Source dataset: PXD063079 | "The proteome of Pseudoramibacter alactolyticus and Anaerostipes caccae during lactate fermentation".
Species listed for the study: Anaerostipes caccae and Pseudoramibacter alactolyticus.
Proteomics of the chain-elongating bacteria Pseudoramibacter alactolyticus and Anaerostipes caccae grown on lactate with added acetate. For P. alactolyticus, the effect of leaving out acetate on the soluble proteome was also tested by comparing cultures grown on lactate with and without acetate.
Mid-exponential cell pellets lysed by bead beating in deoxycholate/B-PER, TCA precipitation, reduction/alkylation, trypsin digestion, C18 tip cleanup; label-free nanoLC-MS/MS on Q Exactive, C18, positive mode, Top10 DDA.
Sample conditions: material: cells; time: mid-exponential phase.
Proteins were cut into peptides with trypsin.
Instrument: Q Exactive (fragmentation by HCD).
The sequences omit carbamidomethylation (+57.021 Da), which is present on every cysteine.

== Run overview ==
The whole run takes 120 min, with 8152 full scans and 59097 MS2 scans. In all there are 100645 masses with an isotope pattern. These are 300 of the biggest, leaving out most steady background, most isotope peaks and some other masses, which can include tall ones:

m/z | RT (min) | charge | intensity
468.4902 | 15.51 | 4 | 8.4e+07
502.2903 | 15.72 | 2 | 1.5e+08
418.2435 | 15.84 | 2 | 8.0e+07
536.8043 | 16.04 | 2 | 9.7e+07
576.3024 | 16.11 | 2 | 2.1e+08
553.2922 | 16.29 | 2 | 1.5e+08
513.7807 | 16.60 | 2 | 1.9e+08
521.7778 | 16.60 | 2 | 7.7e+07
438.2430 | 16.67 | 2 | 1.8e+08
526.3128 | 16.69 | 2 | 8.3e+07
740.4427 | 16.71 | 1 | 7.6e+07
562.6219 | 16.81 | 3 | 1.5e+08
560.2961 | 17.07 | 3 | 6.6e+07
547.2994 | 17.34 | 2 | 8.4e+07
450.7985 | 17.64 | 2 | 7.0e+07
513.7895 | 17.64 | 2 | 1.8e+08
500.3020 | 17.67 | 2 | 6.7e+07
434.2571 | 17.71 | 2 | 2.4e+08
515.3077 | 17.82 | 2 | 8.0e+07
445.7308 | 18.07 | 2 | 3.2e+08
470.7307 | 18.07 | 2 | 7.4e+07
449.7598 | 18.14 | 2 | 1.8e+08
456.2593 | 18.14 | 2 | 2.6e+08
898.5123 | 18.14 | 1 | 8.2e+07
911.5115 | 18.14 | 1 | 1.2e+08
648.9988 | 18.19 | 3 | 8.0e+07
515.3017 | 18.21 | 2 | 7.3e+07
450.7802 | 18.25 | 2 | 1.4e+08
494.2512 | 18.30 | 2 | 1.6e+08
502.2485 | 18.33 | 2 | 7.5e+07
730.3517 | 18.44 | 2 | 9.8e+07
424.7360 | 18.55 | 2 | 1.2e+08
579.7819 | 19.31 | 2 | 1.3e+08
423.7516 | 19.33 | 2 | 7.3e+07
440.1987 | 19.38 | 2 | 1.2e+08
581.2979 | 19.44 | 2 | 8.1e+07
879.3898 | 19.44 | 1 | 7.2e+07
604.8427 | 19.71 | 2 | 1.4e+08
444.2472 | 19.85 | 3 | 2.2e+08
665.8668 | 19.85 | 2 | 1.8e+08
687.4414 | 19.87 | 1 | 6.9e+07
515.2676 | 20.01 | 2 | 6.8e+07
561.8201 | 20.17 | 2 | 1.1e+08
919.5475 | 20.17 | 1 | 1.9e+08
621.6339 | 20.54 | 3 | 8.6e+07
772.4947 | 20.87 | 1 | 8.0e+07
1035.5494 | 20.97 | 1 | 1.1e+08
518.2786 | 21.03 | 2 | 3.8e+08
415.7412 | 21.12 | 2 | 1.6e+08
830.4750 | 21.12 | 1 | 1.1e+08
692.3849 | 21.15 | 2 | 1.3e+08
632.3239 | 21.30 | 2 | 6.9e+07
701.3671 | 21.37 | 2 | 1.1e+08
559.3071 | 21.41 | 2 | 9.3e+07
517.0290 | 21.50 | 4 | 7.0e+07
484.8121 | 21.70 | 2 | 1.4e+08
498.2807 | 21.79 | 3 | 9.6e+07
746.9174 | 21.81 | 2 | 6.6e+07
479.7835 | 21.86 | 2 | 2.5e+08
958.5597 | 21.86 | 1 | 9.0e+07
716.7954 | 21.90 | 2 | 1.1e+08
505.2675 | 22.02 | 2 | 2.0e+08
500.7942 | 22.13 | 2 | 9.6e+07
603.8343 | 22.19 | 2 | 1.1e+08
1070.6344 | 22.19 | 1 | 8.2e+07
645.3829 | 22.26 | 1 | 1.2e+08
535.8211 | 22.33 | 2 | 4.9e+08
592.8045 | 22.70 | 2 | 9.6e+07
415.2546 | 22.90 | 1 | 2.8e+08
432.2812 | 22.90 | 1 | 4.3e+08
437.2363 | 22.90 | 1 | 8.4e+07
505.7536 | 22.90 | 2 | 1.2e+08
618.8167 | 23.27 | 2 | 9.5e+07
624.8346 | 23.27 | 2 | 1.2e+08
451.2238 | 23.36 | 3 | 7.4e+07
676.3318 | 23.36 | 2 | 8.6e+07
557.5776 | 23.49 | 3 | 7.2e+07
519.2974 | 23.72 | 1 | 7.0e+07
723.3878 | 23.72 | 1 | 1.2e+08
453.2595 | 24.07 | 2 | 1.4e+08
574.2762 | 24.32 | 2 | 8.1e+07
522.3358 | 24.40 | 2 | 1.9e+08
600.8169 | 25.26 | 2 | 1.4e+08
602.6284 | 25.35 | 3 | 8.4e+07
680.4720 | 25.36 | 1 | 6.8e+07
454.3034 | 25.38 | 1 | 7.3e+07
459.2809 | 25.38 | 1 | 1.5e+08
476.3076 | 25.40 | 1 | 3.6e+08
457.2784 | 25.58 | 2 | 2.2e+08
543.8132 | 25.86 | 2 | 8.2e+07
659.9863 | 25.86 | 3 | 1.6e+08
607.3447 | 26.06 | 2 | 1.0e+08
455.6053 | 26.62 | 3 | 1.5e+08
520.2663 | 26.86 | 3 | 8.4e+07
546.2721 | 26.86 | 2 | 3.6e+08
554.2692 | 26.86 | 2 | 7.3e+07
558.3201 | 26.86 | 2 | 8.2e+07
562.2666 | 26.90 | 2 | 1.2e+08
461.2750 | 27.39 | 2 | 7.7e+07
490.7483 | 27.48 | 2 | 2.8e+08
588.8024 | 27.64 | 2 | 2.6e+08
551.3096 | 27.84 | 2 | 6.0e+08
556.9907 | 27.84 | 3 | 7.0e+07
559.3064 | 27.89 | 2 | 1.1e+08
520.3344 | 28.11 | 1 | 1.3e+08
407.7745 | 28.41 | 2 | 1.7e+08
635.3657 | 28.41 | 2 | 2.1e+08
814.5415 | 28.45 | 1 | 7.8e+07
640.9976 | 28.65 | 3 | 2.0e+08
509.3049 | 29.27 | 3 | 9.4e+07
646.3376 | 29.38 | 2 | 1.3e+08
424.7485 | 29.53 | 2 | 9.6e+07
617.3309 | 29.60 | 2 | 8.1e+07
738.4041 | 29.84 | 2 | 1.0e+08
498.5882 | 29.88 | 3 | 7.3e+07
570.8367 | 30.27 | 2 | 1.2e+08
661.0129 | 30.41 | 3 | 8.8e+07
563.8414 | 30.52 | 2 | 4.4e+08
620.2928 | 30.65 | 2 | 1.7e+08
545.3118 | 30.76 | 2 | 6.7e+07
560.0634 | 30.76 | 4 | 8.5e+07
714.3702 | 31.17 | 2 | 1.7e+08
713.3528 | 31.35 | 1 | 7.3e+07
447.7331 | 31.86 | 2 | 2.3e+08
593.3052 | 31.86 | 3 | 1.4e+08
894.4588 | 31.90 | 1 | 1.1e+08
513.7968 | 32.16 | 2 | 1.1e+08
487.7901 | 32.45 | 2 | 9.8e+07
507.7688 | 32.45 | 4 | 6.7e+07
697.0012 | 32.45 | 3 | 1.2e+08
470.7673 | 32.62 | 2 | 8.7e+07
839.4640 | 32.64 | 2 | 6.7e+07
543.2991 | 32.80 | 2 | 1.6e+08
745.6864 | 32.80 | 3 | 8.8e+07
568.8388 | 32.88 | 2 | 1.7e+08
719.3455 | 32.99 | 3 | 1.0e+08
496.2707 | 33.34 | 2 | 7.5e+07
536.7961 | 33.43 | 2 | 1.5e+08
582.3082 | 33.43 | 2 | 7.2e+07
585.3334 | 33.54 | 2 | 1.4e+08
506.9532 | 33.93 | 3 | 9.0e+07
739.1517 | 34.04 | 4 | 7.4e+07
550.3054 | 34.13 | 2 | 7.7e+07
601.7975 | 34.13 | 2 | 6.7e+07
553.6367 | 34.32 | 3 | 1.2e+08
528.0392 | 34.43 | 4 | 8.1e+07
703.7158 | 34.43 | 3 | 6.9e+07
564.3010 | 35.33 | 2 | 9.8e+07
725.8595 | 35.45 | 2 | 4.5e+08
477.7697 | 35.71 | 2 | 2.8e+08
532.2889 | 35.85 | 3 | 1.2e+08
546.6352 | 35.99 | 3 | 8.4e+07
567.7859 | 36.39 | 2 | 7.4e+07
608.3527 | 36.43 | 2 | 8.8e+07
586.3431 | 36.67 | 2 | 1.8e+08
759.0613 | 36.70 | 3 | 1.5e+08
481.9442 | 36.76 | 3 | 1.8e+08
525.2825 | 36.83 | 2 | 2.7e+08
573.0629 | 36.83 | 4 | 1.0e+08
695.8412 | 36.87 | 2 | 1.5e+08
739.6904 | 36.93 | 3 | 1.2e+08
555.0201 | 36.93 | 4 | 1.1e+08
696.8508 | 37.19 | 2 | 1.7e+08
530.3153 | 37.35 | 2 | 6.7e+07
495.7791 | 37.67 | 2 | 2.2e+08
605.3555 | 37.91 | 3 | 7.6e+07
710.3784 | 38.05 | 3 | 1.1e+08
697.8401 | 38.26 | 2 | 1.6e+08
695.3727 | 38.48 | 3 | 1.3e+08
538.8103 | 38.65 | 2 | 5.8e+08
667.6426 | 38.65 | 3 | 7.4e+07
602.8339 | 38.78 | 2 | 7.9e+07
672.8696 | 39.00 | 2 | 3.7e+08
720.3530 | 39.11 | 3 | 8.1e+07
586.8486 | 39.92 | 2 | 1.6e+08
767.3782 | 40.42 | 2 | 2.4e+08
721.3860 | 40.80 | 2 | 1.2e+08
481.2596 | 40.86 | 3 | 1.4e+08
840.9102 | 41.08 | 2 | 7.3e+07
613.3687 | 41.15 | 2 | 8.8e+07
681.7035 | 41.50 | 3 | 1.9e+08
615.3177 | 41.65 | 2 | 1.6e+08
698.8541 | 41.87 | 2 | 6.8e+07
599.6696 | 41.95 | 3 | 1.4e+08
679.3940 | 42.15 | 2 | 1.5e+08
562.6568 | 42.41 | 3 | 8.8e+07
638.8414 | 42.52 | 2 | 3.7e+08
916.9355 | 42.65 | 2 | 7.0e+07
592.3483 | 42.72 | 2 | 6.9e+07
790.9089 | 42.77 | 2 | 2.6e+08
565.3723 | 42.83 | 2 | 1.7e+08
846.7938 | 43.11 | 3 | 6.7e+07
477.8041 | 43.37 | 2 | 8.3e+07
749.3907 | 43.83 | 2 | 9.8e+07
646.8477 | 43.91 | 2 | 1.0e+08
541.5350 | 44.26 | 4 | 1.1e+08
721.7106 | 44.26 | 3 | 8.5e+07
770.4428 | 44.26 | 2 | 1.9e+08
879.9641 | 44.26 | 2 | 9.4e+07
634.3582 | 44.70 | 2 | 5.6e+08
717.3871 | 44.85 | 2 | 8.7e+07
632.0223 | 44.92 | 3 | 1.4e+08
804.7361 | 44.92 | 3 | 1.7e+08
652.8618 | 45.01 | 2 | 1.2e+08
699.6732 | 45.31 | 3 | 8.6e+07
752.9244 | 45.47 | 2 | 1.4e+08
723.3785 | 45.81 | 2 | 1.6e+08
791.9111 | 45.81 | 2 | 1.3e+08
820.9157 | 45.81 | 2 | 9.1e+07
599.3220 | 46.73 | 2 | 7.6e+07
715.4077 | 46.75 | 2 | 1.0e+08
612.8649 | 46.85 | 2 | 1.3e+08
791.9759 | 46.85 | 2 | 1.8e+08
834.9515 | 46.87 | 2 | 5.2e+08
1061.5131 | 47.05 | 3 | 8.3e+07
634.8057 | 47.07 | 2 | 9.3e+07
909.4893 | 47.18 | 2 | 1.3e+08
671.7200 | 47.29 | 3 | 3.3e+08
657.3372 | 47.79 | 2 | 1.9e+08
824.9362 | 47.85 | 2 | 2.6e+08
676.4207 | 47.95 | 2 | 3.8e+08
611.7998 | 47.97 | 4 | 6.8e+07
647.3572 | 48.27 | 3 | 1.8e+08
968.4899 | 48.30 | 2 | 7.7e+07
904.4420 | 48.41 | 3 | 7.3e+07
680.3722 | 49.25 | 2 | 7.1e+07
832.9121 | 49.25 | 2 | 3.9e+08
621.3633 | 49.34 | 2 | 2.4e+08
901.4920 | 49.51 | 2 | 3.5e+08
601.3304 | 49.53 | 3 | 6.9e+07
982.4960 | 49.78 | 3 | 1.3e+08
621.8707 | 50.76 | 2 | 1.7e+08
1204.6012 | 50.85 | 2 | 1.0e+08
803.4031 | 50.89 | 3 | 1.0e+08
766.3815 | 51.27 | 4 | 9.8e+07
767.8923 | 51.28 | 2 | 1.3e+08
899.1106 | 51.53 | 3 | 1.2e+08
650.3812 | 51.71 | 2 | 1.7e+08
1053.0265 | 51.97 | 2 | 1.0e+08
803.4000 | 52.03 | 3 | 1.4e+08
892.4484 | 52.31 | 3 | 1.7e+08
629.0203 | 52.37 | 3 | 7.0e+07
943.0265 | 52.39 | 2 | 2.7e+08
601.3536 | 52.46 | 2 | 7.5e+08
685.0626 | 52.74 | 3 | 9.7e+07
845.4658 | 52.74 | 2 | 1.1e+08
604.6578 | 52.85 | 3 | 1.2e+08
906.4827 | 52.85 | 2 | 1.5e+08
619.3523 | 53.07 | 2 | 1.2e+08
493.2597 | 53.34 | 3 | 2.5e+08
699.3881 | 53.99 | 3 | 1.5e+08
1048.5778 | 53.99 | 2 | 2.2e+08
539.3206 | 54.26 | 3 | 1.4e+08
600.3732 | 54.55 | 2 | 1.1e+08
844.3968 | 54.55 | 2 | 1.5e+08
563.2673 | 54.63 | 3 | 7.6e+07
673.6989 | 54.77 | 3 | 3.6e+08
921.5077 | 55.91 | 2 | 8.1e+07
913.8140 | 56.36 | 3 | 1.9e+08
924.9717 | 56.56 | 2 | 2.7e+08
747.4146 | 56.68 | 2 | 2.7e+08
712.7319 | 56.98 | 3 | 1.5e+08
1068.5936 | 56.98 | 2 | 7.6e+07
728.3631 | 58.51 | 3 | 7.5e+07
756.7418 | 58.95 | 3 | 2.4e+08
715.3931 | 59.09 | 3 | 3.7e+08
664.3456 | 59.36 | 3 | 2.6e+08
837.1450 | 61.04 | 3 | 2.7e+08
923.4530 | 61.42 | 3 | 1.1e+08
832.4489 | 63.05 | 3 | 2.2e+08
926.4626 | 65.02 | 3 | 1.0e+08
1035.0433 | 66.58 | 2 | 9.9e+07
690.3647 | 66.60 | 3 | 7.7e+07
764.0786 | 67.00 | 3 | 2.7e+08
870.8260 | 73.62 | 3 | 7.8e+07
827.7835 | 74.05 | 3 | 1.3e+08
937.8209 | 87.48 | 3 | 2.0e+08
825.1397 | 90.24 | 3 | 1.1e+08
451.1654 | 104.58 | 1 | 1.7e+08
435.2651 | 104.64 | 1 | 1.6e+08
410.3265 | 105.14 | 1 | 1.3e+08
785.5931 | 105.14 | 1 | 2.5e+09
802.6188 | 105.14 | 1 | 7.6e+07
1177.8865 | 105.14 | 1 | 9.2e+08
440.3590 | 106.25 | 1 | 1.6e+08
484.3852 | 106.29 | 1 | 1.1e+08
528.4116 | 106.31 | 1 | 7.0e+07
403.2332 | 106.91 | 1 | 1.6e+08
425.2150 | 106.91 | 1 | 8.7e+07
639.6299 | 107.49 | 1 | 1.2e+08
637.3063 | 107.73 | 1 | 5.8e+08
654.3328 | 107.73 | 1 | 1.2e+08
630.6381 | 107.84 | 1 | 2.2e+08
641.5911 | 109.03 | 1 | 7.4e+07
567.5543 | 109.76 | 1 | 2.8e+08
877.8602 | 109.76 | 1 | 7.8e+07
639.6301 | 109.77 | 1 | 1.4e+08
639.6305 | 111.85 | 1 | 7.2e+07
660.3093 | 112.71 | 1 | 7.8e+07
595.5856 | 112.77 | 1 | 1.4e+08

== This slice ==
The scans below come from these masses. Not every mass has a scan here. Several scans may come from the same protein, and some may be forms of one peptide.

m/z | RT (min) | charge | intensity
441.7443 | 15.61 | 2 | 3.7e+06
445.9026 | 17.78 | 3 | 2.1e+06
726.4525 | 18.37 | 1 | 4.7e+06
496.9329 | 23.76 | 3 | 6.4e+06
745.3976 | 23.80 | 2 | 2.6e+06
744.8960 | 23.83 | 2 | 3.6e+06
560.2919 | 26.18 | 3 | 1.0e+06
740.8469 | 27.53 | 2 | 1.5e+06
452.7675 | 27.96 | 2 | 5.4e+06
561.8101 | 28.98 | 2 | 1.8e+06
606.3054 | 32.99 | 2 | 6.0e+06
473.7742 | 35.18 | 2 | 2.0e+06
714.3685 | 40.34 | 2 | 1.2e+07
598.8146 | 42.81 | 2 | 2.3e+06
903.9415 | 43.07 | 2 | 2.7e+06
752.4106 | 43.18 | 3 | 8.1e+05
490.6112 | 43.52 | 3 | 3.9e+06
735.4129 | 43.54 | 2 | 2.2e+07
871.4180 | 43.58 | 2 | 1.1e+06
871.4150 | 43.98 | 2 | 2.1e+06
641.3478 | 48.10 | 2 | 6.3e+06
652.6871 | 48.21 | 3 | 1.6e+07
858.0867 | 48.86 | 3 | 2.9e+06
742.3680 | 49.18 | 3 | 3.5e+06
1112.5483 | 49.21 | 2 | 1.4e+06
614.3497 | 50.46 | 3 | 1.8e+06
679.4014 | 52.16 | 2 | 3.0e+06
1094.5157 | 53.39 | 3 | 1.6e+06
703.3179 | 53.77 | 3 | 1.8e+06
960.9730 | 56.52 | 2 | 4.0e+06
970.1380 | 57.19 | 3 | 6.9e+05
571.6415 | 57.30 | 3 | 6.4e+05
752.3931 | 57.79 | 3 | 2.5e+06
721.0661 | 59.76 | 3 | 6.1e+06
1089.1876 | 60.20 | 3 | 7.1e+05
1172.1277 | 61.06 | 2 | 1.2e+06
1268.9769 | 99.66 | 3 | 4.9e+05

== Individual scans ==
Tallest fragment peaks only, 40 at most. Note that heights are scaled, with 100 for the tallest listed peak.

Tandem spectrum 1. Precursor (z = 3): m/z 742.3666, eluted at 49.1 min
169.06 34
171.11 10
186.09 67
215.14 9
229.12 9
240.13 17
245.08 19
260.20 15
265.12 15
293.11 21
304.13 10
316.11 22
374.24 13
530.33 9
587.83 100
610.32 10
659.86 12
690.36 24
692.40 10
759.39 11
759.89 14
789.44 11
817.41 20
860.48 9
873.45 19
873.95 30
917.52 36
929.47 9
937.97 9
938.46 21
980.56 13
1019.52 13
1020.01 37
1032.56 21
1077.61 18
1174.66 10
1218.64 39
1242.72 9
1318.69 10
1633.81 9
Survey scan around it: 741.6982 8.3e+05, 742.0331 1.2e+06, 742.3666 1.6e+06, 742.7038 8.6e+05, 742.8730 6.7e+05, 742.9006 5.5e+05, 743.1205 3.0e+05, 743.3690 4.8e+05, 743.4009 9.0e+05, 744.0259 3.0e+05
Match: GQYELDEAVWDKVCGVNLK isolated at M+2 (firm, 99%)
Fragment assignments: b2-NH3 = 169.06; int AV = 171.11; b2 = 186.09; int LD = 229.12; int DE = 245.08; y2 = 260.20; int YE-CO = 265.12; int YE = 293.11; int DEA = 316.11; y3 = 374.24; y5 = 530.33; y6 = 690.36; y13^2 = 759.39; y13^2 iso1 = 759.89; y7 = 789.44; y15^2 = 873.45; y15^2 iso1 = 873.95; y8 = 917.52; y16-NH3^2 = 929.47; y16^2 = 937.97; y16^2 iso1 = 938.46; y17^2 = 1019.52; y9 = 1032.56; y10 = 1218.64

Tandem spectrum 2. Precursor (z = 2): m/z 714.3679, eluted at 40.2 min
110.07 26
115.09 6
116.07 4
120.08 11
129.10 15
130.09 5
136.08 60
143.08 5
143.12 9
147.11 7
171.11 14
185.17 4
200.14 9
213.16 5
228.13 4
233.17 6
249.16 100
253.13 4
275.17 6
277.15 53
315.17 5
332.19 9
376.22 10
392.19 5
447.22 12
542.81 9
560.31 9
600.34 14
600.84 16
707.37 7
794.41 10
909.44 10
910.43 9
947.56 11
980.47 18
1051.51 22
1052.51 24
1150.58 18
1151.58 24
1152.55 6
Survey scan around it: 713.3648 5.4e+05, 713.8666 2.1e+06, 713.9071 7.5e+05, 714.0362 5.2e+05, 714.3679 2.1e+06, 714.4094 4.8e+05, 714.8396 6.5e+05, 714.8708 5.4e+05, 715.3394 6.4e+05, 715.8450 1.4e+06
Match: YIVAADSFLDNAK isolated at M+1 (firm, 99%)
Fragment assignments: int AA-CO = 115.09; imm. F = 120.08; y1-H2O = 129.10; y1-NH3 = 130.09; imm. Y = 136.08; int AA = 143.08; int VA-CO = 143.12; y1 = 147.11; int VA = 171.11; int IV-CO = 185.17; y2-H2O = 200.14; int IV = 213.16; a2 = 249.16; b2 = 277.15; y3-NH3 = 315.17; y3 = 332.19; b3 = 376.22; y4 = 447.22; y5 = 560.31; y7 = 794.41; y8 = 909.44; y9 = 980.47; y10 = 1051.51; y10 iso1 = 1052.51; y11 = 1150.58; y11 iso1 = 1151.58

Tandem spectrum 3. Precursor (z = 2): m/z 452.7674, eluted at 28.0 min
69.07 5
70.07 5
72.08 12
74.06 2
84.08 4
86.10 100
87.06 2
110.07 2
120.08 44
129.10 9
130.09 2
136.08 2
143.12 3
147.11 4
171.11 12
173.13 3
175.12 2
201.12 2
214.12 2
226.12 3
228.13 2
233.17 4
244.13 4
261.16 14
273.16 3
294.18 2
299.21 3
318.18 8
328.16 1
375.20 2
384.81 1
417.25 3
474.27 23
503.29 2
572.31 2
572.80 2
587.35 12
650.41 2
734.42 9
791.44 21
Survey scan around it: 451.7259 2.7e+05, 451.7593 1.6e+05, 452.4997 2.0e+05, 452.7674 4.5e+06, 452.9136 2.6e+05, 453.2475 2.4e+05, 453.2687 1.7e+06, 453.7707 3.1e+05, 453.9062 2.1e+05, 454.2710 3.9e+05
Match: IGFLGGVNK (firm, 99%)
Fragment assignments: imm. V = 72.08; imm. K-NH3 = 84.08; imm. L/I = 86.10; imm. N = 87.06; imm. F = 120.08; y1-H2O = 129.10; y1-NH3 = 130.09; a2 = 143.12; y1 = 147.11; b2 = 171.11; int VN = 214.12; int LGG = 228.13; y2-NH3 = 244.13; y2 = 261.16; y6^2 = 294.18; b3 = 318.18; int GGVN = 328.16; int GFLG = 375.20; y4 = 417.25; y5 = 474.27; y6 = 587.35; y7 = 734.42; y8 = 791.44

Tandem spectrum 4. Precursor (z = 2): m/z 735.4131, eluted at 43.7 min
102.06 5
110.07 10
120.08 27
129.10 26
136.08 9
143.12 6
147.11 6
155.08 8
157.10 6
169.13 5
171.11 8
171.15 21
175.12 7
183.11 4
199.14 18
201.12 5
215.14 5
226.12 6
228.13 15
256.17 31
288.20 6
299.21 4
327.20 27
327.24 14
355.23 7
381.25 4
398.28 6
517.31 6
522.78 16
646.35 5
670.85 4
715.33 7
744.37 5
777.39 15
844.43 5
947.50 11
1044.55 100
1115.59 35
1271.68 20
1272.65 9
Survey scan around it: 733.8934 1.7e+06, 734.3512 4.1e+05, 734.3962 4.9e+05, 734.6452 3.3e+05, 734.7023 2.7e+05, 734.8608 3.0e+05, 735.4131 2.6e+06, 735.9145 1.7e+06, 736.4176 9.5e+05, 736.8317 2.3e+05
Match: VVGVAPGIMEATGLR (firm, 99%)
Fragment assignments: imm. E = 102.06; int VG-CO = 129.10; int VA-CO = 143.12; int PG = 155.08; int VG = 157.10; int VA = 171.11; a2 = 171.15; y1 = 175.12; b2 = 199.14; int APG = 226.12; int GVA = 228.13; b3 = 256.17; y2 = 288.20; int VGVA = 327.20; a4 = 327.24; b4 = 355.23; y5 = 517.31; y10^2 = 522.78; y6 = 646.35; y7 = 777.39; y9 = 947.50; y10 = 1044.55; y11 = 1115.59; y13 = 1271.68

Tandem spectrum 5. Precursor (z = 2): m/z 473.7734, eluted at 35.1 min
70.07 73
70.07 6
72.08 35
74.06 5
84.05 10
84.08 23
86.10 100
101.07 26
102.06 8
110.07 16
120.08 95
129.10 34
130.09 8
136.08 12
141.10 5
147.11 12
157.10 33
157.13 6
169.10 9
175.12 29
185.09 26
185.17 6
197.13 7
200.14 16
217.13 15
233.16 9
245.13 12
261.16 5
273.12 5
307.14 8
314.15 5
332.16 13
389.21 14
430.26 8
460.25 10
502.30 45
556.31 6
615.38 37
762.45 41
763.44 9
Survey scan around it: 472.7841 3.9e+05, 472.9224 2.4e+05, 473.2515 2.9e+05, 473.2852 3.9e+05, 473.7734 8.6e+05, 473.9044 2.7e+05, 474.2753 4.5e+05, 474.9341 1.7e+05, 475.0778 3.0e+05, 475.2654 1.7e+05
Match: SPFLLVDR (firm, 99%)
Fragment assignments: imm. P = 70.07; imm. V = 72.08; imm. L/I = 86.10; imm. F = 120.08; a2 = 157.10; y1 = 175.12; b2 = 185.09; int PF-CO = 217.13; int FL-CO = 233.16; int PF = 245.13; int FL = 261.16; y2-NH3 = 273.12; b3-H2O = 314.15; b3 = 332.16; y3 = 389.21; y7^2 = 430.26; y4 = 502.30; y5 = 615.38; y6 = 762.45

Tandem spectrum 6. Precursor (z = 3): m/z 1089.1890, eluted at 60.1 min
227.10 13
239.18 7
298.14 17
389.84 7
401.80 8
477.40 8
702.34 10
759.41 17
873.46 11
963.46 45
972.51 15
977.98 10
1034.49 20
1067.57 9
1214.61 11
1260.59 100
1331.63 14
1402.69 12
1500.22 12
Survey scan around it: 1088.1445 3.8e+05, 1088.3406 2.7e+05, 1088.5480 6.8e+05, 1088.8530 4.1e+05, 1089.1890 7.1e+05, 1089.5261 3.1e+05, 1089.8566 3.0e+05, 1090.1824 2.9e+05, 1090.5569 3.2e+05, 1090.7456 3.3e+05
Match: AVAQEFLNVGCNVVVSDMAPEAPEFDTAAGR isolated at M+1 (good, 90%)
Fragment assignments: int PE = 227.10; int APE = 298.14; b7 = 759.41; b8 = 873.46; y9 = 963.46; b9 = 972.51; y10 = 1034.49; y12 = 1260.59; y13 = 1331.63; b13 = 1402.69

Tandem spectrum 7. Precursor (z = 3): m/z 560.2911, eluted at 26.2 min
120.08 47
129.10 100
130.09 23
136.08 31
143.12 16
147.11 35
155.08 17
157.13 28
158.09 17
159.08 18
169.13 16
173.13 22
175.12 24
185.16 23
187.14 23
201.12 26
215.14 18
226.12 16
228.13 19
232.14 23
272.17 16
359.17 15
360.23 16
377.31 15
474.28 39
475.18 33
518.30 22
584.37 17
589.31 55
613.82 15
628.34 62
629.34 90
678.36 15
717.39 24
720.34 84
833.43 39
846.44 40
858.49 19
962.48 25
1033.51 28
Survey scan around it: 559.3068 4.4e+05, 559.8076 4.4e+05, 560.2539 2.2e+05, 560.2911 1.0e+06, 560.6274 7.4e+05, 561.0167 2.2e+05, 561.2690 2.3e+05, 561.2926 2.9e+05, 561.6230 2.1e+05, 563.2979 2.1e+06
Match: KLEFQAEIMDNKGR (firm, 99%)
Fragment assignments: imm. F = 120.08; y1-NH3 = 158.09; y1 = 175.12; y2 = 232.14; y3 = 360.23; y4 = 474.28; b4 = 518.30; y5 = 589.31; b5-H2O = 628.34; b6 = 717.39; y6 = 720.34; y7 = 833.43; b7 = 846.44; y8 = 962.48; y9 = 1033.51

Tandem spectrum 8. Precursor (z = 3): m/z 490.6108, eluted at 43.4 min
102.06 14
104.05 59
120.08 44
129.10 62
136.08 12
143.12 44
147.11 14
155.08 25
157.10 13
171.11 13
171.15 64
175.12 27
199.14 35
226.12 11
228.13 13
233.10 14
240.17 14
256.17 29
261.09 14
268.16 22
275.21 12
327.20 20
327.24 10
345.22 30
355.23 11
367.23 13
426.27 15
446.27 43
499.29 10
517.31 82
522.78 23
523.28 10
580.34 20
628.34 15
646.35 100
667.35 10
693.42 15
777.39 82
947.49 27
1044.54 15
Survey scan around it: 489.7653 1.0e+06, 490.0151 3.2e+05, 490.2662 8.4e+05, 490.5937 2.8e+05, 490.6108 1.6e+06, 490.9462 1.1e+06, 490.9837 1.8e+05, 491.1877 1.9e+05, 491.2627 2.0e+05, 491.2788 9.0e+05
Same neutral mass as scan 4, at another charge and at about the same time. Shared peaks include that scan's b4, y1, y5, y6, y7, y9, y10 and y10^2.
Match: VVGVAPGIMEATGLR (firm, 99%)
Fragment assignments: imm. E = 102.06; imm. M = 104.05; int VG-CO = 129.10; int VA-CO = 143.12; int PG = 155.08; int VG = 157.10; int VA = 171.11; a2 = 171.15; y1 = 175.12; b2 = 199.14; int APG = 226.12; int GVA = 228.13; int ME-CO = 233.10; b3 = 256.17; int ME = 261.09; int VAP = 268.16; int VGVA = 327.20; a4 = 327.24; y3 = 345.22; b4 = 355.23; b5 = 426.27; y4 = 446.27; y5-H2O = 499.29; y5 = 517.31; y10^2 = 522.78; b7 = 580.34; y6-H2O = 628.34; y6 = 646.35; b8 = 693.42; y7 = 777.39; y9 = 947.49; y10 = 1044.54

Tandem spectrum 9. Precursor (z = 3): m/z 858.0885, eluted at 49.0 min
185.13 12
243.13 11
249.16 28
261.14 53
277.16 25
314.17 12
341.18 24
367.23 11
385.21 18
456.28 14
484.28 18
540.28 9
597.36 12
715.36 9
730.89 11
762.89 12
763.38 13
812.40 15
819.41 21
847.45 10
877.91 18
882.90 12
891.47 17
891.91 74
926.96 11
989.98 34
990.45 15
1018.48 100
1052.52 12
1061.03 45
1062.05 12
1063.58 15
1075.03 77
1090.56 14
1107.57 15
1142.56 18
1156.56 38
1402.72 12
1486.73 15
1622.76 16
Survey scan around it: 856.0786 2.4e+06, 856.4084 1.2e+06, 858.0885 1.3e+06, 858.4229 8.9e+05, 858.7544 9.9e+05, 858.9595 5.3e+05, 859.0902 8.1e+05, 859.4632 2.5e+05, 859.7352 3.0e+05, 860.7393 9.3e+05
Match: LAEAVIHTDIYGSDHCPVGLYLE (firm, 99%)
Fragment assignments: b2 = 185.13; y2-H2O = 243.13; int IY-CO = 249.16; y2 = 261.14; int IY = 277.16; b3 = 314.17; int PVGL = 367.23; b4 = 385.21; a5 = 456.28; b5 = 484.28; b6 = 597.36; b16-H2O^2 = 882.90; b16^2 = 891.91; b18^2 = 989.98; b19^2 = 1018.48; b10 = 1063.58; b20^2 = 1075.03; b21^2 = 1156.56

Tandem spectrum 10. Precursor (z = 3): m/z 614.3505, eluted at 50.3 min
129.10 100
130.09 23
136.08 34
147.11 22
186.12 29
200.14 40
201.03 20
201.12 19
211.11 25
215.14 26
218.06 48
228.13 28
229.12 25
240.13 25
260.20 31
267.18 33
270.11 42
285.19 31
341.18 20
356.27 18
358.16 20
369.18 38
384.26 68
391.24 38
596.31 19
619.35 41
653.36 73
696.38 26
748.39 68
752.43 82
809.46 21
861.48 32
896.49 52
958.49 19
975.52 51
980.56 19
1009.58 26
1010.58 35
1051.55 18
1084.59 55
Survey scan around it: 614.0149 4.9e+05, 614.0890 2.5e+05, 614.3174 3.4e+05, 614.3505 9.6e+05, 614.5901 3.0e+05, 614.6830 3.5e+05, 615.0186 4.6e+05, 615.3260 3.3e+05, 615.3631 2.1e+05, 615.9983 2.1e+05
Match: GKVVPGDVLNLEVEMIK isolated at M+1 (firm, 99%)
Fragment assignments: y1-H2O = 129.10; y1-NH3 = 130.09; y1 = 147.11; b2 = 186.12; int LN-CO = 200.14; int EV-CO = 201.12; int EV-H2O = 211.11; int LN = 228.13; int EV = 229.12; y2 = 260.20; b3-H2O = 267.18; int PGD = 270.11; b3 = 285.19; a4 = 356.27; int EVE = 358.16; int VPGD = 369.18; b4 = 384.26; y3 = 391.24; int PGDVLN = 596.31; y5 = 619.35; b7 = 653.36; y6 = 748.39; b8 = 752.43; y7 = 861.48; y8-NH3 = 958.49; y8 = 975.52

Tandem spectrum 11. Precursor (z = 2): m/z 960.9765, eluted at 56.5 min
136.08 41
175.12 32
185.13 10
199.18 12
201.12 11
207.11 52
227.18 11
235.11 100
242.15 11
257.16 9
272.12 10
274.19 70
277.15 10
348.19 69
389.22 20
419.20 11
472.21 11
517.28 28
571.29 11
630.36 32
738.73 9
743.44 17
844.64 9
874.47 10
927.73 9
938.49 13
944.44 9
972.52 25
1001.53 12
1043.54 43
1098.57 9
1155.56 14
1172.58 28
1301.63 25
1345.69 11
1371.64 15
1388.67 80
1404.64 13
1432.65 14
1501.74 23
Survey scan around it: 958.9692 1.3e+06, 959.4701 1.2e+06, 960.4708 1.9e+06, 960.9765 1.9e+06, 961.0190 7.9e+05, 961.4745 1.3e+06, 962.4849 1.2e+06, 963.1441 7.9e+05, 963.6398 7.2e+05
Match: no peptide assigned

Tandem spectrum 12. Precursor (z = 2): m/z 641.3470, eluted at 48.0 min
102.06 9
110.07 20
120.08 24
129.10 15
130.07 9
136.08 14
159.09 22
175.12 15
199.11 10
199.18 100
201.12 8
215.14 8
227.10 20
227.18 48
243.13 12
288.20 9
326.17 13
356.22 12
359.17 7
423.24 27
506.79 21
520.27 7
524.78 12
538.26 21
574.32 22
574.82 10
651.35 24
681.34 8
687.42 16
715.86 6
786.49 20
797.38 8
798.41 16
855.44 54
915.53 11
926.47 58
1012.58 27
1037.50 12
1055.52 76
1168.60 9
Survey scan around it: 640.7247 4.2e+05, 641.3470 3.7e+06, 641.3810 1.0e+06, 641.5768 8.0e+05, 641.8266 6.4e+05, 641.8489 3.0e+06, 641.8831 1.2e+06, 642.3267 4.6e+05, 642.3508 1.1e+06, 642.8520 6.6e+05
Match: LLEAGFIDTFR (firm, 99%)
Fragment assignments: imm. E = 102.06; imm. F = 120.08; y1 = 175.12; a2 = 199.18; int LE-CO = 215.14; b2 = 227.18; int LE = 243.13; b3 = 356.22; y3 = 423.24; y4 = 538.26; y5 = 651.35; y6 = 798.41; y7 = 855.44; y8 = 926.47; y9-H2O = 1037.50; y9 = 1055.52; y10 = 1168.60
Likely co-fragmented peptide: VGLPEVITNIAR (2+), giving y6 = 687.42; y7 = 786.49; y8 = 915.53; y9 = 1012.58

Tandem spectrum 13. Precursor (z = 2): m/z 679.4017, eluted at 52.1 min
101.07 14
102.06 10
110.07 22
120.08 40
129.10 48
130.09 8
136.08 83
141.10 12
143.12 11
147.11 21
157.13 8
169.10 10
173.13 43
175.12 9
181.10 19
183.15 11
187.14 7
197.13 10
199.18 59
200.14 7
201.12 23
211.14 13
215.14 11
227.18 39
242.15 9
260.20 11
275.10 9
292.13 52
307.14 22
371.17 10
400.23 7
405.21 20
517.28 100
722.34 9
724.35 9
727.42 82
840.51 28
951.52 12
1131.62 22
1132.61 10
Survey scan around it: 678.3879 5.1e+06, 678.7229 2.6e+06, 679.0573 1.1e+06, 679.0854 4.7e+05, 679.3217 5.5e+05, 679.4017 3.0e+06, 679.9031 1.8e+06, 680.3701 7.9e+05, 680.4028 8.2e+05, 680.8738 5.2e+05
Match: LIYQLPLPLCK (firm, 99%)
Fragment assignments: imm. Q = 101.07; y1-H2O = 129.10; y1-NH3 = 130.09; imm. Y = 136.08; y1 = 147.11; int LP-CO = 183.15; a2 = 199.18; int LP = 211.14; b2 = 227.18; int QL = 242.15; int YQ = 292.13; y2 = 307.14; int PLC = 371.17; int IYQ = 405.21; y4 = 517.28; y6 = 727.42; y7 = 840.51; y9 = 1131.62

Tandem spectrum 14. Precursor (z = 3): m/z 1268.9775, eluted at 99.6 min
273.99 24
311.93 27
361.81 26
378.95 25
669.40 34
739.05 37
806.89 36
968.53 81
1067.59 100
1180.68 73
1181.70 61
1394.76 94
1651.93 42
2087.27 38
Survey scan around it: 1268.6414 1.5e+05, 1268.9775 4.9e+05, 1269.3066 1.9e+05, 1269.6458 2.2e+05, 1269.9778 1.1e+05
Match: TDVTSAEDVDAMVKEVVDTFGTVDVLVNNAGINIPR isolated at M+1 (tentative, 60%) or other (tentative, 40%)
Fragment assignments: y6 = 669.40; y9 = 968.53; y10 = 1067.59; y11 = 1180.68; y13 = 1394.76; y16 = 1651.93

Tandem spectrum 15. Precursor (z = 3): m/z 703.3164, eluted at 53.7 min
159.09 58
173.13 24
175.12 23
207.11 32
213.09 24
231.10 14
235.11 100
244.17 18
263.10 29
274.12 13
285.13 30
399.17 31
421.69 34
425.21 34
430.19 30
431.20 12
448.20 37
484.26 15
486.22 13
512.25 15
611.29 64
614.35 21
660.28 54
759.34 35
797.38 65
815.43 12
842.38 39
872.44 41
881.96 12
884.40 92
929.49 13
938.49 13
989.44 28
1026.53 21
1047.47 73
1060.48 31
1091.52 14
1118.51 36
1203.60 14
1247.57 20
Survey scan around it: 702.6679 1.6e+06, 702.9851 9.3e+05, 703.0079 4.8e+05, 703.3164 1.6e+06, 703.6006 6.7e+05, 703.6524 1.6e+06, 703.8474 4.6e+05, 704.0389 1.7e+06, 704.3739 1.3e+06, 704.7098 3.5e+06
Match: HFYPDVTEAYSWWSYR isolated at M+1 (firm, 99%)
Fragment assignments: imm. W = 159.09; y1 = 175.12; int AY-CO = 207.11; int PD = 213.09; int TE = 231.10; int AY = 235.11; int SW = 274.12; b2 = 285.13; b7-H2O^2 = 421.69; y3 = 425.21; b3-H2O = 430.19; b3 = 448.20; b8-H2O^2 = 486.22; y4 = 611.29; b5 = 660.28; b6 = 759.34; y5 = 797.38; b7-H2O = 842.38; y6 = 884.40; b8 = 989.44; y7 = 1047.47; b9 = 1060.48; y8 = 1118.51

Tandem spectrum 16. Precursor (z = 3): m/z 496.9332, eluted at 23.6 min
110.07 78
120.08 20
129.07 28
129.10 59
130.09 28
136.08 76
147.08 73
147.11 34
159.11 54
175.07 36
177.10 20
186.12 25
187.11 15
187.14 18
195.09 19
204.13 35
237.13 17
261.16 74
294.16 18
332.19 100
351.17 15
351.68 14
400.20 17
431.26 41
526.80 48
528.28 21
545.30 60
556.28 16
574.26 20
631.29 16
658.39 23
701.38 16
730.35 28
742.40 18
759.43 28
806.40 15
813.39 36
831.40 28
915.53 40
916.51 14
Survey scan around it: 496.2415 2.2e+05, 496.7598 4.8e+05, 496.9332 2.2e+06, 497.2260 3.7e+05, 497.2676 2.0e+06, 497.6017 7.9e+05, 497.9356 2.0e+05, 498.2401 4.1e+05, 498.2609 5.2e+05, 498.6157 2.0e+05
Match: SSYVHGVTINVAGGK (firm, 99%)
Fragment assignments: imm. H = 110.07; int AG = 129.07; y1-H2O = 129.10; y1-NH3 = 130.09; imm. Y = 136.08; a2 = 147.08; y1 = 147.11; b2 = 175.07; y2-H2O = 186.12; y2-NH3 = 187.11; int HG = 195.09; y2 = 204.13; int VH = 237.13; y3 = 261.16; int VHG = 294.16; y4 = 332.19; int YVH = 400.20; y5 = 431.26; y11^2 = 526.80; y6-NH3 = 528.28; y6 = 545.30; b5 = 574.26; b6 = 631.29; y7 = 658.39; y14^2 = 701.38; b7 = 730.35; y8-NH3 = 742.40; y8 = 759.43; b8-H2O = 813.39; b8 = 831.40; y10 = 915.53

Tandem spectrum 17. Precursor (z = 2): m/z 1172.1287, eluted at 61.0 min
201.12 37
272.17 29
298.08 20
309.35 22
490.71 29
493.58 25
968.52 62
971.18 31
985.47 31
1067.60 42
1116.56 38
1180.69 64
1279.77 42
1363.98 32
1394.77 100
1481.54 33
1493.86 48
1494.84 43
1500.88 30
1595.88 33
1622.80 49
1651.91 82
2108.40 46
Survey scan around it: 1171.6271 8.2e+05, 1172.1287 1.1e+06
Match: EVVDTFGTVDVLVNNAGINIPR isolated at M+1 (good, 90%)
Fragment assignments: a2 = 201.12; y2 = 272.17; y9 = 968.52; y10 = 1067.60; y11 = 1180.69; y12 = 1279.77; y13 = 1394.77; y14 = 1493.86; y16 = 1651.91

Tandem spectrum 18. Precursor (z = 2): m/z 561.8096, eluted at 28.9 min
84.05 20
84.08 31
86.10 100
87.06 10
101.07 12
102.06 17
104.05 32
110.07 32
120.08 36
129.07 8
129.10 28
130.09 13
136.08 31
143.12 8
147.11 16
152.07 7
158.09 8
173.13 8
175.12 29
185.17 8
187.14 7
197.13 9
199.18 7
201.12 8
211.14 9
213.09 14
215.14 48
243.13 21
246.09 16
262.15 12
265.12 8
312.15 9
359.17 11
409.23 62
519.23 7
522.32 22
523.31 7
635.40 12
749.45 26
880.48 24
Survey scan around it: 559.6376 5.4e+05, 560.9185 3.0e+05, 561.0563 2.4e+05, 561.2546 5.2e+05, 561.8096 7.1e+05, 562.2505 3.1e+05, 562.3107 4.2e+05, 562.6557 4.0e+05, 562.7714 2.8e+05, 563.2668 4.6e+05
Match: EIMNIIPHR (firm, 99%)
Fragment assignments: imm. E-H2O = 84.05; imm. L/I = 86.10; imm. N = 87.06; a1 = 102.06; imm. M = 104.05; imm. H = 110.07; y1-NH3 = 158.09; y1 = 175.12; int IP = 211.14; a2 = 215.14; b2 = 243.13; int MN = 246.09; int IMN = 359.17; y3 = 409.23; y4 = 522.32; y5 = 635.40; y6 = 749.45; y7 = 880.48

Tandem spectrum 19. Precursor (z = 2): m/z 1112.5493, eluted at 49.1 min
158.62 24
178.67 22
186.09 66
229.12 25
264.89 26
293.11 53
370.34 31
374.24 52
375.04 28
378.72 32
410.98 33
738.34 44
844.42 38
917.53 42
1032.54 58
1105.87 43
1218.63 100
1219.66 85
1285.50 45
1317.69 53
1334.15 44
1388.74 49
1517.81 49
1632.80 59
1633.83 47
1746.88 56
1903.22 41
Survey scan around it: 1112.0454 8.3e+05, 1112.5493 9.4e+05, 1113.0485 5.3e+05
Match: GQYELDEAVWDKVCGVNLK isolated at M+1 (good, 90%)
Fragment assignments: b2 = 186.09; y3 = 374.24; y8 = 917.53; y9 = 1032.54; y10 = 1218.63; y11 = 1317.69; y12 = 1388.74; y14 = 1632.80

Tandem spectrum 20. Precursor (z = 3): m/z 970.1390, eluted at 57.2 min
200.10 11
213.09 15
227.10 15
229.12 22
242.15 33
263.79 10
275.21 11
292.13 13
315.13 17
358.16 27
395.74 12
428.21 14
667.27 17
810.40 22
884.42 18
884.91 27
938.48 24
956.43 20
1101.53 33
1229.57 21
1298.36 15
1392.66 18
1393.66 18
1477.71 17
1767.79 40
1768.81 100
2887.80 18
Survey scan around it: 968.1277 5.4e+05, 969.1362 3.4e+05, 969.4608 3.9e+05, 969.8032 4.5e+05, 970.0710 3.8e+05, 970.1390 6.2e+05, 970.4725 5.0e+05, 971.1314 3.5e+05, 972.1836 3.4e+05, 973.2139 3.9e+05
Match: LQEGQIDLELPDYYQYWNYAEKK isolated at M+2 (good, 90%)
Fragment assignments: b2 = 242.15; y2 = 275.21; int QEG = 315.13; int DLE = 358.16; b4 = 428.21; int PDYYQ = 667.27; y13^2 = 884.42; y7 = 938.48; y8 = 1101.53; y9 = 1229.57; y10 = 1392.66; y10 iso1 = 1393.66; y13 = 1767.79; y13 iso1 = 1768.81

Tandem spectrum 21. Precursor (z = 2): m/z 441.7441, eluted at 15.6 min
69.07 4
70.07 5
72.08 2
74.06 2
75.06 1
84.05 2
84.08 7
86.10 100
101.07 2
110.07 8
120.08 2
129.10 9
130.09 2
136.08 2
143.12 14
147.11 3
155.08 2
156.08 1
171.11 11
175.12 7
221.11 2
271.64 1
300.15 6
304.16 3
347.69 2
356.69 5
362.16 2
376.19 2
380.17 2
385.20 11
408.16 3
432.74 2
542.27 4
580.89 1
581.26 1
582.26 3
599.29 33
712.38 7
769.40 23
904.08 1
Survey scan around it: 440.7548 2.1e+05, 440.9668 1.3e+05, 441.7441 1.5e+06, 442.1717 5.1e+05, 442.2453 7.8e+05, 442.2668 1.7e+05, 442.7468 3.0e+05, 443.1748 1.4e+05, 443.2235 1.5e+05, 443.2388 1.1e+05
Match: IGIGTHER (firm, 99%)
Fragment assignments: imm. T = 74.06; imm. E-H2O = 84.05; imm. L/I = 86.10; imm. H = 110.07; a2 = 143.12; b2 = 171.11; y1 = 175.12; y4^2 = 271.64; y5^2 = 300.15; y2 = 304.16; y6-H2O^2 = 347.69; y6^2 = 356.69; y7-H2O^2 = 376.19; y7^2 = 385.20; parent-H2O^2 = 432.74; y4 = 542.27; y5-NH3 = 582.26; y5 = 599.29; y6 = 712.38; y7 = 769.40

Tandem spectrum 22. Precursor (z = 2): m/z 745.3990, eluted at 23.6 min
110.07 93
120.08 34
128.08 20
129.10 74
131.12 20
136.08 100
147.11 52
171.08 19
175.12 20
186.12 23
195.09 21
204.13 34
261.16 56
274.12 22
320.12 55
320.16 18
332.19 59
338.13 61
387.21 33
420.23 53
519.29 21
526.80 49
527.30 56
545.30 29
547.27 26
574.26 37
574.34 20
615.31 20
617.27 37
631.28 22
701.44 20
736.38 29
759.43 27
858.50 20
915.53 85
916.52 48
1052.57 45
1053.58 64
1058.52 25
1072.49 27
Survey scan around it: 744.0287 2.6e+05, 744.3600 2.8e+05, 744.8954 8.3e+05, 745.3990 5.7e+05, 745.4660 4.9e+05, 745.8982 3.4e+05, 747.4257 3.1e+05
Match: SSYVHGVTINVAGGK isolated at M+1 (firm, 99%)
Fragment assignments: imm. H = 110.07; y1-H2O = 129.10; imm. Y = 136.08; y1 = 147.11; y2-H2O = 186.12; int HG = 195.09; y2 = 204.13; y3 = 261.16; b3-H2O = 320.12; y4 = 332.19; b3 = 338.13; y11^2 = 526.80; y11^2 iso1 = 527.30; y6 = 545.30; b5 = 574.26; b6 = 631.28; parent-NH3^2 = 736.38; y8 = 759.43; y9 = 858.50; y10 = 915.53; y11 = 1052.57; y11 iso1 = 1053.58; b10 = 1058.52

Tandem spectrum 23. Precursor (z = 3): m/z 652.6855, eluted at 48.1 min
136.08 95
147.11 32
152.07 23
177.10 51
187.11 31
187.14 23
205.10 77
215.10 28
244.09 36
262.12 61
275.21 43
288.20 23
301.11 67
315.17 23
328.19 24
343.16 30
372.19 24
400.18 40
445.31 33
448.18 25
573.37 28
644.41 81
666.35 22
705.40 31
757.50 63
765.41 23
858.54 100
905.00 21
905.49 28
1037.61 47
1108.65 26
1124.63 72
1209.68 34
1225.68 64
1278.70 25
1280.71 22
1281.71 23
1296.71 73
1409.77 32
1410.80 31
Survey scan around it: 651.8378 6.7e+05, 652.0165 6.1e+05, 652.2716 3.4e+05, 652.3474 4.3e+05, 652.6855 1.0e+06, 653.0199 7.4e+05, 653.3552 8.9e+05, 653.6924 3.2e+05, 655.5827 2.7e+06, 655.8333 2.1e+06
Match: unassigned

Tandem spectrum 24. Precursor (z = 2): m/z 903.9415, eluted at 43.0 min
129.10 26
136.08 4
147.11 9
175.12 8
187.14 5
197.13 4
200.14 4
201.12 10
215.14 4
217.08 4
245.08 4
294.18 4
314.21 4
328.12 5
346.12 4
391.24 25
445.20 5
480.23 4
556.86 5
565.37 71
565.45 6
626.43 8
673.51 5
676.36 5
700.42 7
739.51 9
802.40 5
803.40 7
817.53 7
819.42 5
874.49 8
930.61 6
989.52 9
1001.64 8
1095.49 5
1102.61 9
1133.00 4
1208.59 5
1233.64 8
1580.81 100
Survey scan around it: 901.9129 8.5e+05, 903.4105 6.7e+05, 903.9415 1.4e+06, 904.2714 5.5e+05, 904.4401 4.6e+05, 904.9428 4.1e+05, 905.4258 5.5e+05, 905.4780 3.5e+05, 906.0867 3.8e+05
Match: EVTDEMLDSSPIELTK (good, 90%)
Fragment assignments: y1-H2O = 129.10; y1 = 147.11; a2 = 201.12; b4 = 445.20; y6 = 700.42; y8 = 874.49; y9 = 989.52; y10 = 1102.61; y11 = 1233.64

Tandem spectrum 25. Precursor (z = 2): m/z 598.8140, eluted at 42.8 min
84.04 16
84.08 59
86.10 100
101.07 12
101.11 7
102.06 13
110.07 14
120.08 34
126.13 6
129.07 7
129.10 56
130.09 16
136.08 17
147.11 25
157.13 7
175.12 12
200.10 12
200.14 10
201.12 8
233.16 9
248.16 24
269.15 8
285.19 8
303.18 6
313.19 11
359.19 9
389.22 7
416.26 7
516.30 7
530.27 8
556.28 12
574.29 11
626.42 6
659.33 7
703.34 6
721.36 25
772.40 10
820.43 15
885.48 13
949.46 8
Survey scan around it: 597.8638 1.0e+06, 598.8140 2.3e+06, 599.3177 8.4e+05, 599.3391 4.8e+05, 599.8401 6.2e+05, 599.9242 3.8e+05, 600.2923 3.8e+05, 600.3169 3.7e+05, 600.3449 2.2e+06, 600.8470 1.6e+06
Match: KQITEDSFTK (tentative, 40%) or other (tentative, 60%)
Fragment assignments: imm. E-H2O = 84.04; imm. K-NH3 = 84.08; imm. L/I = 86.10; imm. Q = 101.07; a1 = 101.11; imm. E = 102.06; imm. F = 120.08; y1-H2O = 129.10; y1-NH3 = 130.09; y1 = 147.11; y2 = 248.16; b8 = 949.46

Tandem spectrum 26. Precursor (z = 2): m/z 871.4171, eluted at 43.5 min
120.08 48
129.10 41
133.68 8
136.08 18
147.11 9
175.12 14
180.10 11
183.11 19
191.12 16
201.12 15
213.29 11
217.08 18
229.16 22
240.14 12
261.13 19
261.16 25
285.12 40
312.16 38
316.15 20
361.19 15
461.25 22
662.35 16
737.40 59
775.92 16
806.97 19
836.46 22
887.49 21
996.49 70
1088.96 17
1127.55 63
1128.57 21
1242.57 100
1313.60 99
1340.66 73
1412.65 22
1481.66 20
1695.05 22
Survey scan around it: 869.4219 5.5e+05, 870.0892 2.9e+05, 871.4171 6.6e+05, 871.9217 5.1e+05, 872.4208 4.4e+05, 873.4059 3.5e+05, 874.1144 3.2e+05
Match: LSEVADMCVYLASQR (firm, 99%)
Fragment assignments: imm. Y = 136.08; y1 = 175.12; b2-H2O = 183.11; b2 = 201.12; int SE = 217.08; b3-H2O = 312.16; int SEV = 316.15; y4 = 461.25; y6 = 737.40; y7 = 836.46; y8 = 996.49; y10 = 1242.57; y11 = 1313.60

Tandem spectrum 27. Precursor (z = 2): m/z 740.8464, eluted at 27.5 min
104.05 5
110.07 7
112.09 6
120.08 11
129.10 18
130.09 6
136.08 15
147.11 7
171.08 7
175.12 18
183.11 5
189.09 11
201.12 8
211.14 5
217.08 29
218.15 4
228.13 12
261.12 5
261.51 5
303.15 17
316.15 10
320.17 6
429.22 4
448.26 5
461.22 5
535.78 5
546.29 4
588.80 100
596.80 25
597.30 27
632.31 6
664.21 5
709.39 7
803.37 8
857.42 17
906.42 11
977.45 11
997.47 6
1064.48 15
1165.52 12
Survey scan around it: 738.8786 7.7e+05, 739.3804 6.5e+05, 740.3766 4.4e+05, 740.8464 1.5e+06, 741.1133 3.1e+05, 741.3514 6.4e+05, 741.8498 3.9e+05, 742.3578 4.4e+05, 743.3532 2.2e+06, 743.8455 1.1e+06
Match: TDVTSAEDVDAMVK (firm, 99%)
Fragment assignments: imm. M = 104.05; y1-H2O = 129.10; y1-NH3 = 130.09; y1 = 147.11; a2 = 189.09; b2 = 217.08; b3 = 316.15; y4 = 448.26; y8 = 906.42; y9 = 977.45; y10 = 1064.48; y11 = 1165.52

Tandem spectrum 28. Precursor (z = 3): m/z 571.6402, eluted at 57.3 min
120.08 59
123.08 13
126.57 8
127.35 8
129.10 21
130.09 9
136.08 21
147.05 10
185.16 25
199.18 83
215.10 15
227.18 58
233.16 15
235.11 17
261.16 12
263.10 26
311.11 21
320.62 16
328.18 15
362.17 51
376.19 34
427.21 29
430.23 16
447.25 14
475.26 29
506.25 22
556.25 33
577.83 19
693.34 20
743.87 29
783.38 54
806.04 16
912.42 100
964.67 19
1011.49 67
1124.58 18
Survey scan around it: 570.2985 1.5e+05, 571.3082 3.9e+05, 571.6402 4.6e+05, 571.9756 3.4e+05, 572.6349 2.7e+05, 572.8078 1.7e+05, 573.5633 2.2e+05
Match: ILVDFLVENIEHRD isolated at M+1 (firm, 99%)
Fragment assignments: imm. F = 120.08; a2 = 199.18; b2 = 227.18; int DF-CO = 235.11; int DF = 263.10; int VDF = 362.17; int DFL = 376.19; y3 = 427.21; int LVDF = 475.26; y8^2 = 506.25; y4 = 556.25; y6 = 783.38; y7 = 912.42; y8 = 1011.49; y9 = 1124.58

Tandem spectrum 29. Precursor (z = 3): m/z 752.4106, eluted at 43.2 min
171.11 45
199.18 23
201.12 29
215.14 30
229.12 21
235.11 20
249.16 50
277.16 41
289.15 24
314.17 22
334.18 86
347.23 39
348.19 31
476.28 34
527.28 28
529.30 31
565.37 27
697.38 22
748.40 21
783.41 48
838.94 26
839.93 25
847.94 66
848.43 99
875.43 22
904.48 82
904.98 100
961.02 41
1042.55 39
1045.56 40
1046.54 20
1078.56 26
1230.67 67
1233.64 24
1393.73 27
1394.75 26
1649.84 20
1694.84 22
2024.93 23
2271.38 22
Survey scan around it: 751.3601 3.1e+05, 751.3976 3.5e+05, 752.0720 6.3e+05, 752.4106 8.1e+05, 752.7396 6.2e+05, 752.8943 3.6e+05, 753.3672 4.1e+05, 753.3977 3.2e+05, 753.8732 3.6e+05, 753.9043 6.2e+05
Match: VAYLIEATYGKDQNLVETVK isolated at M+1 (firm, 99%)
Fragment assignments: b2 = 171.11; int TV = 201.12; int VE = 229.12; int AY = 235.11; int YL-CO = 249.16; int YL = 277.16; int IEA = 314.17; b3 = 334.18; y3 = 347.23; int AYL = 348.19; y4 = 476.28; y12^2 = 697.38; y14^2 = 783.41; y15-H2O^2 = 838.94; y15^2 = 847.94; y15^2 iso1 = 848.43; y16^2 = 904.48; y16^2 iso1 = 904.98; y17^2 = 961.02; y18^2 = 1042.55; y9 = 1045.56; y11 = 1230.67; y12 = 1393.73; y15 = 1694.84

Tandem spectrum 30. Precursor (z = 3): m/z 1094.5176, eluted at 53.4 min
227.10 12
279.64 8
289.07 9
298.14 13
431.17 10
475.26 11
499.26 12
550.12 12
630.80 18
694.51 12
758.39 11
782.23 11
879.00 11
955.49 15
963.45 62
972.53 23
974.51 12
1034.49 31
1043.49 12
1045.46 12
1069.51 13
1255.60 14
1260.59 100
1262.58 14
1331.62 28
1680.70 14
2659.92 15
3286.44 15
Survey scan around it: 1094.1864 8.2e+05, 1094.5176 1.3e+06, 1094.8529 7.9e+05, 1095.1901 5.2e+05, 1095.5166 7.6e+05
Match: AVAQEFLNVGCNVVVSDM(ox)APEAPEFDTAAGR isolated at M+1 (good, 85%) or other (speculative, 15%)
Fragment assignments: int PE = 227.10; int APE = 298.14; int NVGC = 431.17; y5 = 475.26; y12^2 = 630.80; b9-NH3 = 955.49; y9 = 963.45; b9 = 972.53; y10 = 1034.49; y12 = 1260.59; y13 = 1331.62

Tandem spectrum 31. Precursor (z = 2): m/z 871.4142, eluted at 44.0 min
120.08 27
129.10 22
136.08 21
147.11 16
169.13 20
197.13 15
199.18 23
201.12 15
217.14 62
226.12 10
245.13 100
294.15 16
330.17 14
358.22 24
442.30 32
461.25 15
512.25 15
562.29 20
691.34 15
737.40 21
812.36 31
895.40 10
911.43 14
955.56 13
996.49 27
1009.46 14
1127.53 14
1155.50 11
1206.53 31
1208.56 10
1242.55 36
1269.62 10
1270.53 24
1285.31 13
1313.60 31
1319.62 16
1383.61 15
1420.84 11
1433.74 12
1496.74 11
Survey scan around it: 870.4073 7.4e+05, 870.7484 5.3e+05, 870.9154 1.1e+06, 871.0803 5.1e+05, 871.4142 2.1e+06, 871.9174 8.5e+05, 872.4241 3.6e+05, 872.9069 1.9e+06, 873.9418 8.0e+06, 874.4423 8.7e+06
The same precursor as scan 26 and at about the same time. Shared peaks include scan 26's b2, y4, y6, y8, y10 and y11.
Match: LSEVADMCVYLASQR (firm, 98%)
Fragment assignments: imm. Y = 136.08; b2 = 201.12; b3 = 330.17; y4 = 461.25; y6 = 737.40; y8 = 996.49; y9 = 1127.53; y10 = 1242.55; y11 = 1313.60
Likely co-fragmented peptide: IMIIDDEVANDAFM(ox)K (2+), giving y1 = 147.11; b2 = 245.13; y2 = 294.15; b3 = 358.22; y4 = 512.25; y7 = 812.36; y8 = 911.43; y10 = 1155.50; y11 = 1270.53; y12 = 1383.61

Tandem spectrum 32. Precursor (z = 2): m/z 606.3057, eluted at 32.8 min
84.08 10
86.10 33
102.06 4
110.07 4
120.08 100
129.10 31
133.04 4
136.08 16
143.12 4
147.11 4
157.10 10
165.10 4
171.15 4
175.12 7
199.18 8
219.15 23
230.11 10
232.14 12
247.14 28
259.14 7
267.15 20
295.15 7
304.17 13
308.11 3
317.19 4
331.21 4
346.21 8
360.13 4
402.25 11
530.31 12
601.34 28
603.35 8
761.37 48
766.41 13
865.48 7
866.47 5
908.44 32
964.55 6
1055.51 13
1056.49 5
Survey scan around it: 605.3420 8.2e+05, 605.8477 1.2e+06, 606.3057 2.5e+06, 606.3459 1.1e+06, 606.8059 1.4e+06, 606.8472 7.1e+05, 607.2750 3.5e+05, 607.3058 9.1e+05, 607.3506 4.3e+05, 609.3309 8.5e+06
Match: GVFFCAQAVGR (firm, 99%)
Fragment assignments: imm. F = 120.08; a2 = 129.10; imm. C(cam) = 133.04; b2 = 157.10; y1 = 175.12; y2 = 232.14; int FF-CO = 267.15; int FF = 295.15; b3 = 304.17; int FC = 308.11; y3 = 331.21; int CAQ = 360.13; y4 = 402.25; y5 = 530.31; y6 = 601.34; y7 = 761.37; y8 = 908.44; y9 = 1055.51
Likely co-fragmented peptide: VFVVYGGGSVVK (2+), giving y1 = 147.11; b2 = 247.14; b3 = 346.21; y7 = 603.35; y8 = 766.41; y9 = 865.48; y10 = 964.55

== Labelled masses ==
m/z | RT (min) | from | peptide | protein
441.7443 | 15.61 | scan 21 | IGIGTHER | Thioesterase family protein (B0MBZ2)
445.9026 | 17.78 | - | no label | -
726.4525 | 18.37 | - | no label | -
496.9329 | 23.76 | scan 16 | SSYVHGVTINVAGGK | Oxidoreductase, short chain dehydrogenase/reductase family protein (B0M9Q0)
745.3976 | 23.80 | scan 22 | SSYVHGVTINVAGGK isolated at M+1 | Oxidoreductase, short chain dehydrogenase/reductase family protein (B0M9Q0)
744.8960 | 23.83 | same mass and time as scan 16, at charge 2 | SSYVHGVTINVAGGK | Oxidoreductase, short chain dehydrogenase/reductase family protein (B0M9Q0)
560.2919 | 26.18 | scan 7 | KLEFQAEIMDNKGR | Thioesterase family protein (B0MBZ2)
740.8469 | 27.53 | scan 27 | TDVTSAEDVDAMVK | Oxidoreductase, short chain dehydrogenase/reductase family protein (B0M9Q0)
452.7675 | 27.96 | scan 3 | IGFLGGVNK | fabZ
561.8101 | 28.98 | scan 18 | EIMNIIPHR | fabZ
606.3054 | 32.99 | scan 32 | GVFFCAQAVGR | Oxidoreductase, short chain dehydrogenase/reductase family protein (B0M9Q0)
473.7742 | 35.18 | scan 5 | SPFLLVDR | fabZ
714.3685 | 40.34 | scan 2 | YIVAADSFLDNAK isolated at M+1 | Thioesterase family protein (B0MBZ2)
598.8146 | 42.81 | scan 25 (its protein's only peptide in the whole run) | KQITEDSFTK (only a guess) | cas1, if the peptide is right (rests on one peptide)
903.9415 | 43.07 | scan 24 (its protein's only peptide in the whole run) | EVTDEMLDSSPIELTK | Peptidyl-prolyl cis-trans isomerase (B0M946) (rests on one peptide)
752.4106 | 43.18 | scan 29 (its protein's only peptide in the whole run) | VAYLIEATYGKDQNLVETVK isolated at M+1 | Carbohydrate diacid regulator (B0MH14) (rests on one peptide)
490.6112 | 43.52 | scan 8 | VVGVAPGIMEATGLR | Oxidoreductase, short chain dehydrogenase/reductase family protein (B0M9Q0)
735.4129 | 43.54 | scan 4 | VVGVAPGIMEATGLR | Oxidoreductase, short chain dehydrogenase/reductase family protein (B0M9Q0)
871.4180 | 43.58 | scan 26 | LSEVADMCVYLASQR | Oxidoreductase, short chain dehydrogenase/reductase family protein (B0M9Q0)
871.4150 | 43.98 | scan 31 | LSEVADMCVYLASQR | Oxidoreductase, short chain dehydrogenase/reductase family protein (B0M9Q0)
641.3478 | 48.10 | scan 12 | LLEAGFIDTFR | xth
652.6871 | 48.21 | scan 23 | no label | -
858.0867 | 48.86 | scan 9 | LAEAVIHTDIYGSDHCPVGLYLE | xth
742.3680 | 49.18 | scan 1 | GQYELDEAVWDKVCGVNLK isolated at M+2 | Oxidoreductase, short chain dehydrogenase/reductase family protein (B0M9Q0)
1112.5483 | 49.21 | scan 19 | GQYELDEAVWDKVCGVNLK isolated at M+1 | Oxidoreductase, short chain dehydrogenase/reductase family protein (B0M9Q0)
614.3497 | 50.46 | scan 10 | GKVVPGDVLNLEVEMIK isolated at M+1 | fabZ
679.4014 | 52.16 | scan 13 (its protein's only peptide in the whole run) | LIYQLPLPLCK | Carbohydrate diacid regulator (B0MH14) (rests on one peptide)
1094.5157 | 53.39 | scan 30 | AVAQEFLNVGCNVVVSDM(ox)APEAPEFDTAAGR isolated at M+1 | Oxidoreductase, short chain dehydrogenase/reductase family protein (B0M9Q0)
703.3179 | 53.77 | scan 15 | HFYPDVTEAYSWWSYR isolated at M+1 | xth
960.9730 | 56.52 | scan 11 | no label | -
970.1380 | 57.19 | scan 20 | LQEGQIDLELPDYYQYWNYAEKK isolated at M+2 | xth
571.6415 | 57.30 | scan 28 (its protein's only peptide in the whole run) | ILVDFLVENIEHRD isolated at M+1 | SIS domain protein (B0MEG6) (rests on one peptide)
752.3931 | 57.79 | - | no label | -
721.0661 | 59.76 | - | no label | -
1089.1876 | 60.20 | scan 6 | AVAQEFLNVGCNVVVSDMAPEAPEFDTAAGR isolated at M+1 | Oxidoreductase, short chain dehydrogenase/reductase family protein (B0M9Q0)
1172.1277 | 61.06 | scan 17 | EVVDTFGTVDVLVNNAGINIPR isolated at M+1 | Oxidoreductase, short chain dehydrogenase/reductase family protein (B0M9Q0)
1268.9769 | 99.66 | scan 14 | TDVTSAEDVDAMVKEVVDTFGTVDVLVNNAGINIPR isolated at M+1 (uncertain) | Oxidoreductase, short chain dehydrogenase/reductase family protein (B0M9Q0), if the peptide is right

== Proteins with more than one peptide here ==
- Scans 1, 4, 6, 8, 16, 17, 19, 22, 26, 27, 30, 31 and 32: 8 peptides of Oxidoreductase, short chain dehydrogenase/reductase family protein (ANACAC_00272, B0M9Q0, Anaerostipes caccae). These scans cover residues 31-61, 67-102, 112-141, 194-208 and 245-274 of its 277 residues. Scan 14 may belong here too.
- Scans 2, 7 and 21: 3 peptides of Thioesterase family protein (ANACAC_00935, B0MBZ2, Anaerostipes caccae). These scans cover residues 91-125 of its 129 residues.
- Scans 3, 5, 10 and 18: 4 peptides of 3-hydroxyacyl-[acyl-carrier-protein] dehydratase FabZ (fabZ, B0MI44, Anaerostipes caccae). These scans cover residues 6-22, 82-90 and 95-111 of its 140 residues.
- Scans 9, 12, 15 and 20: 4 peptides of Exodeoxyribonuclease III (xth, B0MJ62, Anaerostipes caccae). These scans cover residues 39-61, 178-204 and 229-251 of its 251 residues.
- Scans 13 and 29: 2 peptides of Carbohydrate diacid regulator (ANACAC_03251, B0MH14, Anaerostipes caccae). These scans cover residues 19-38 and 139-149 of its 237 residues.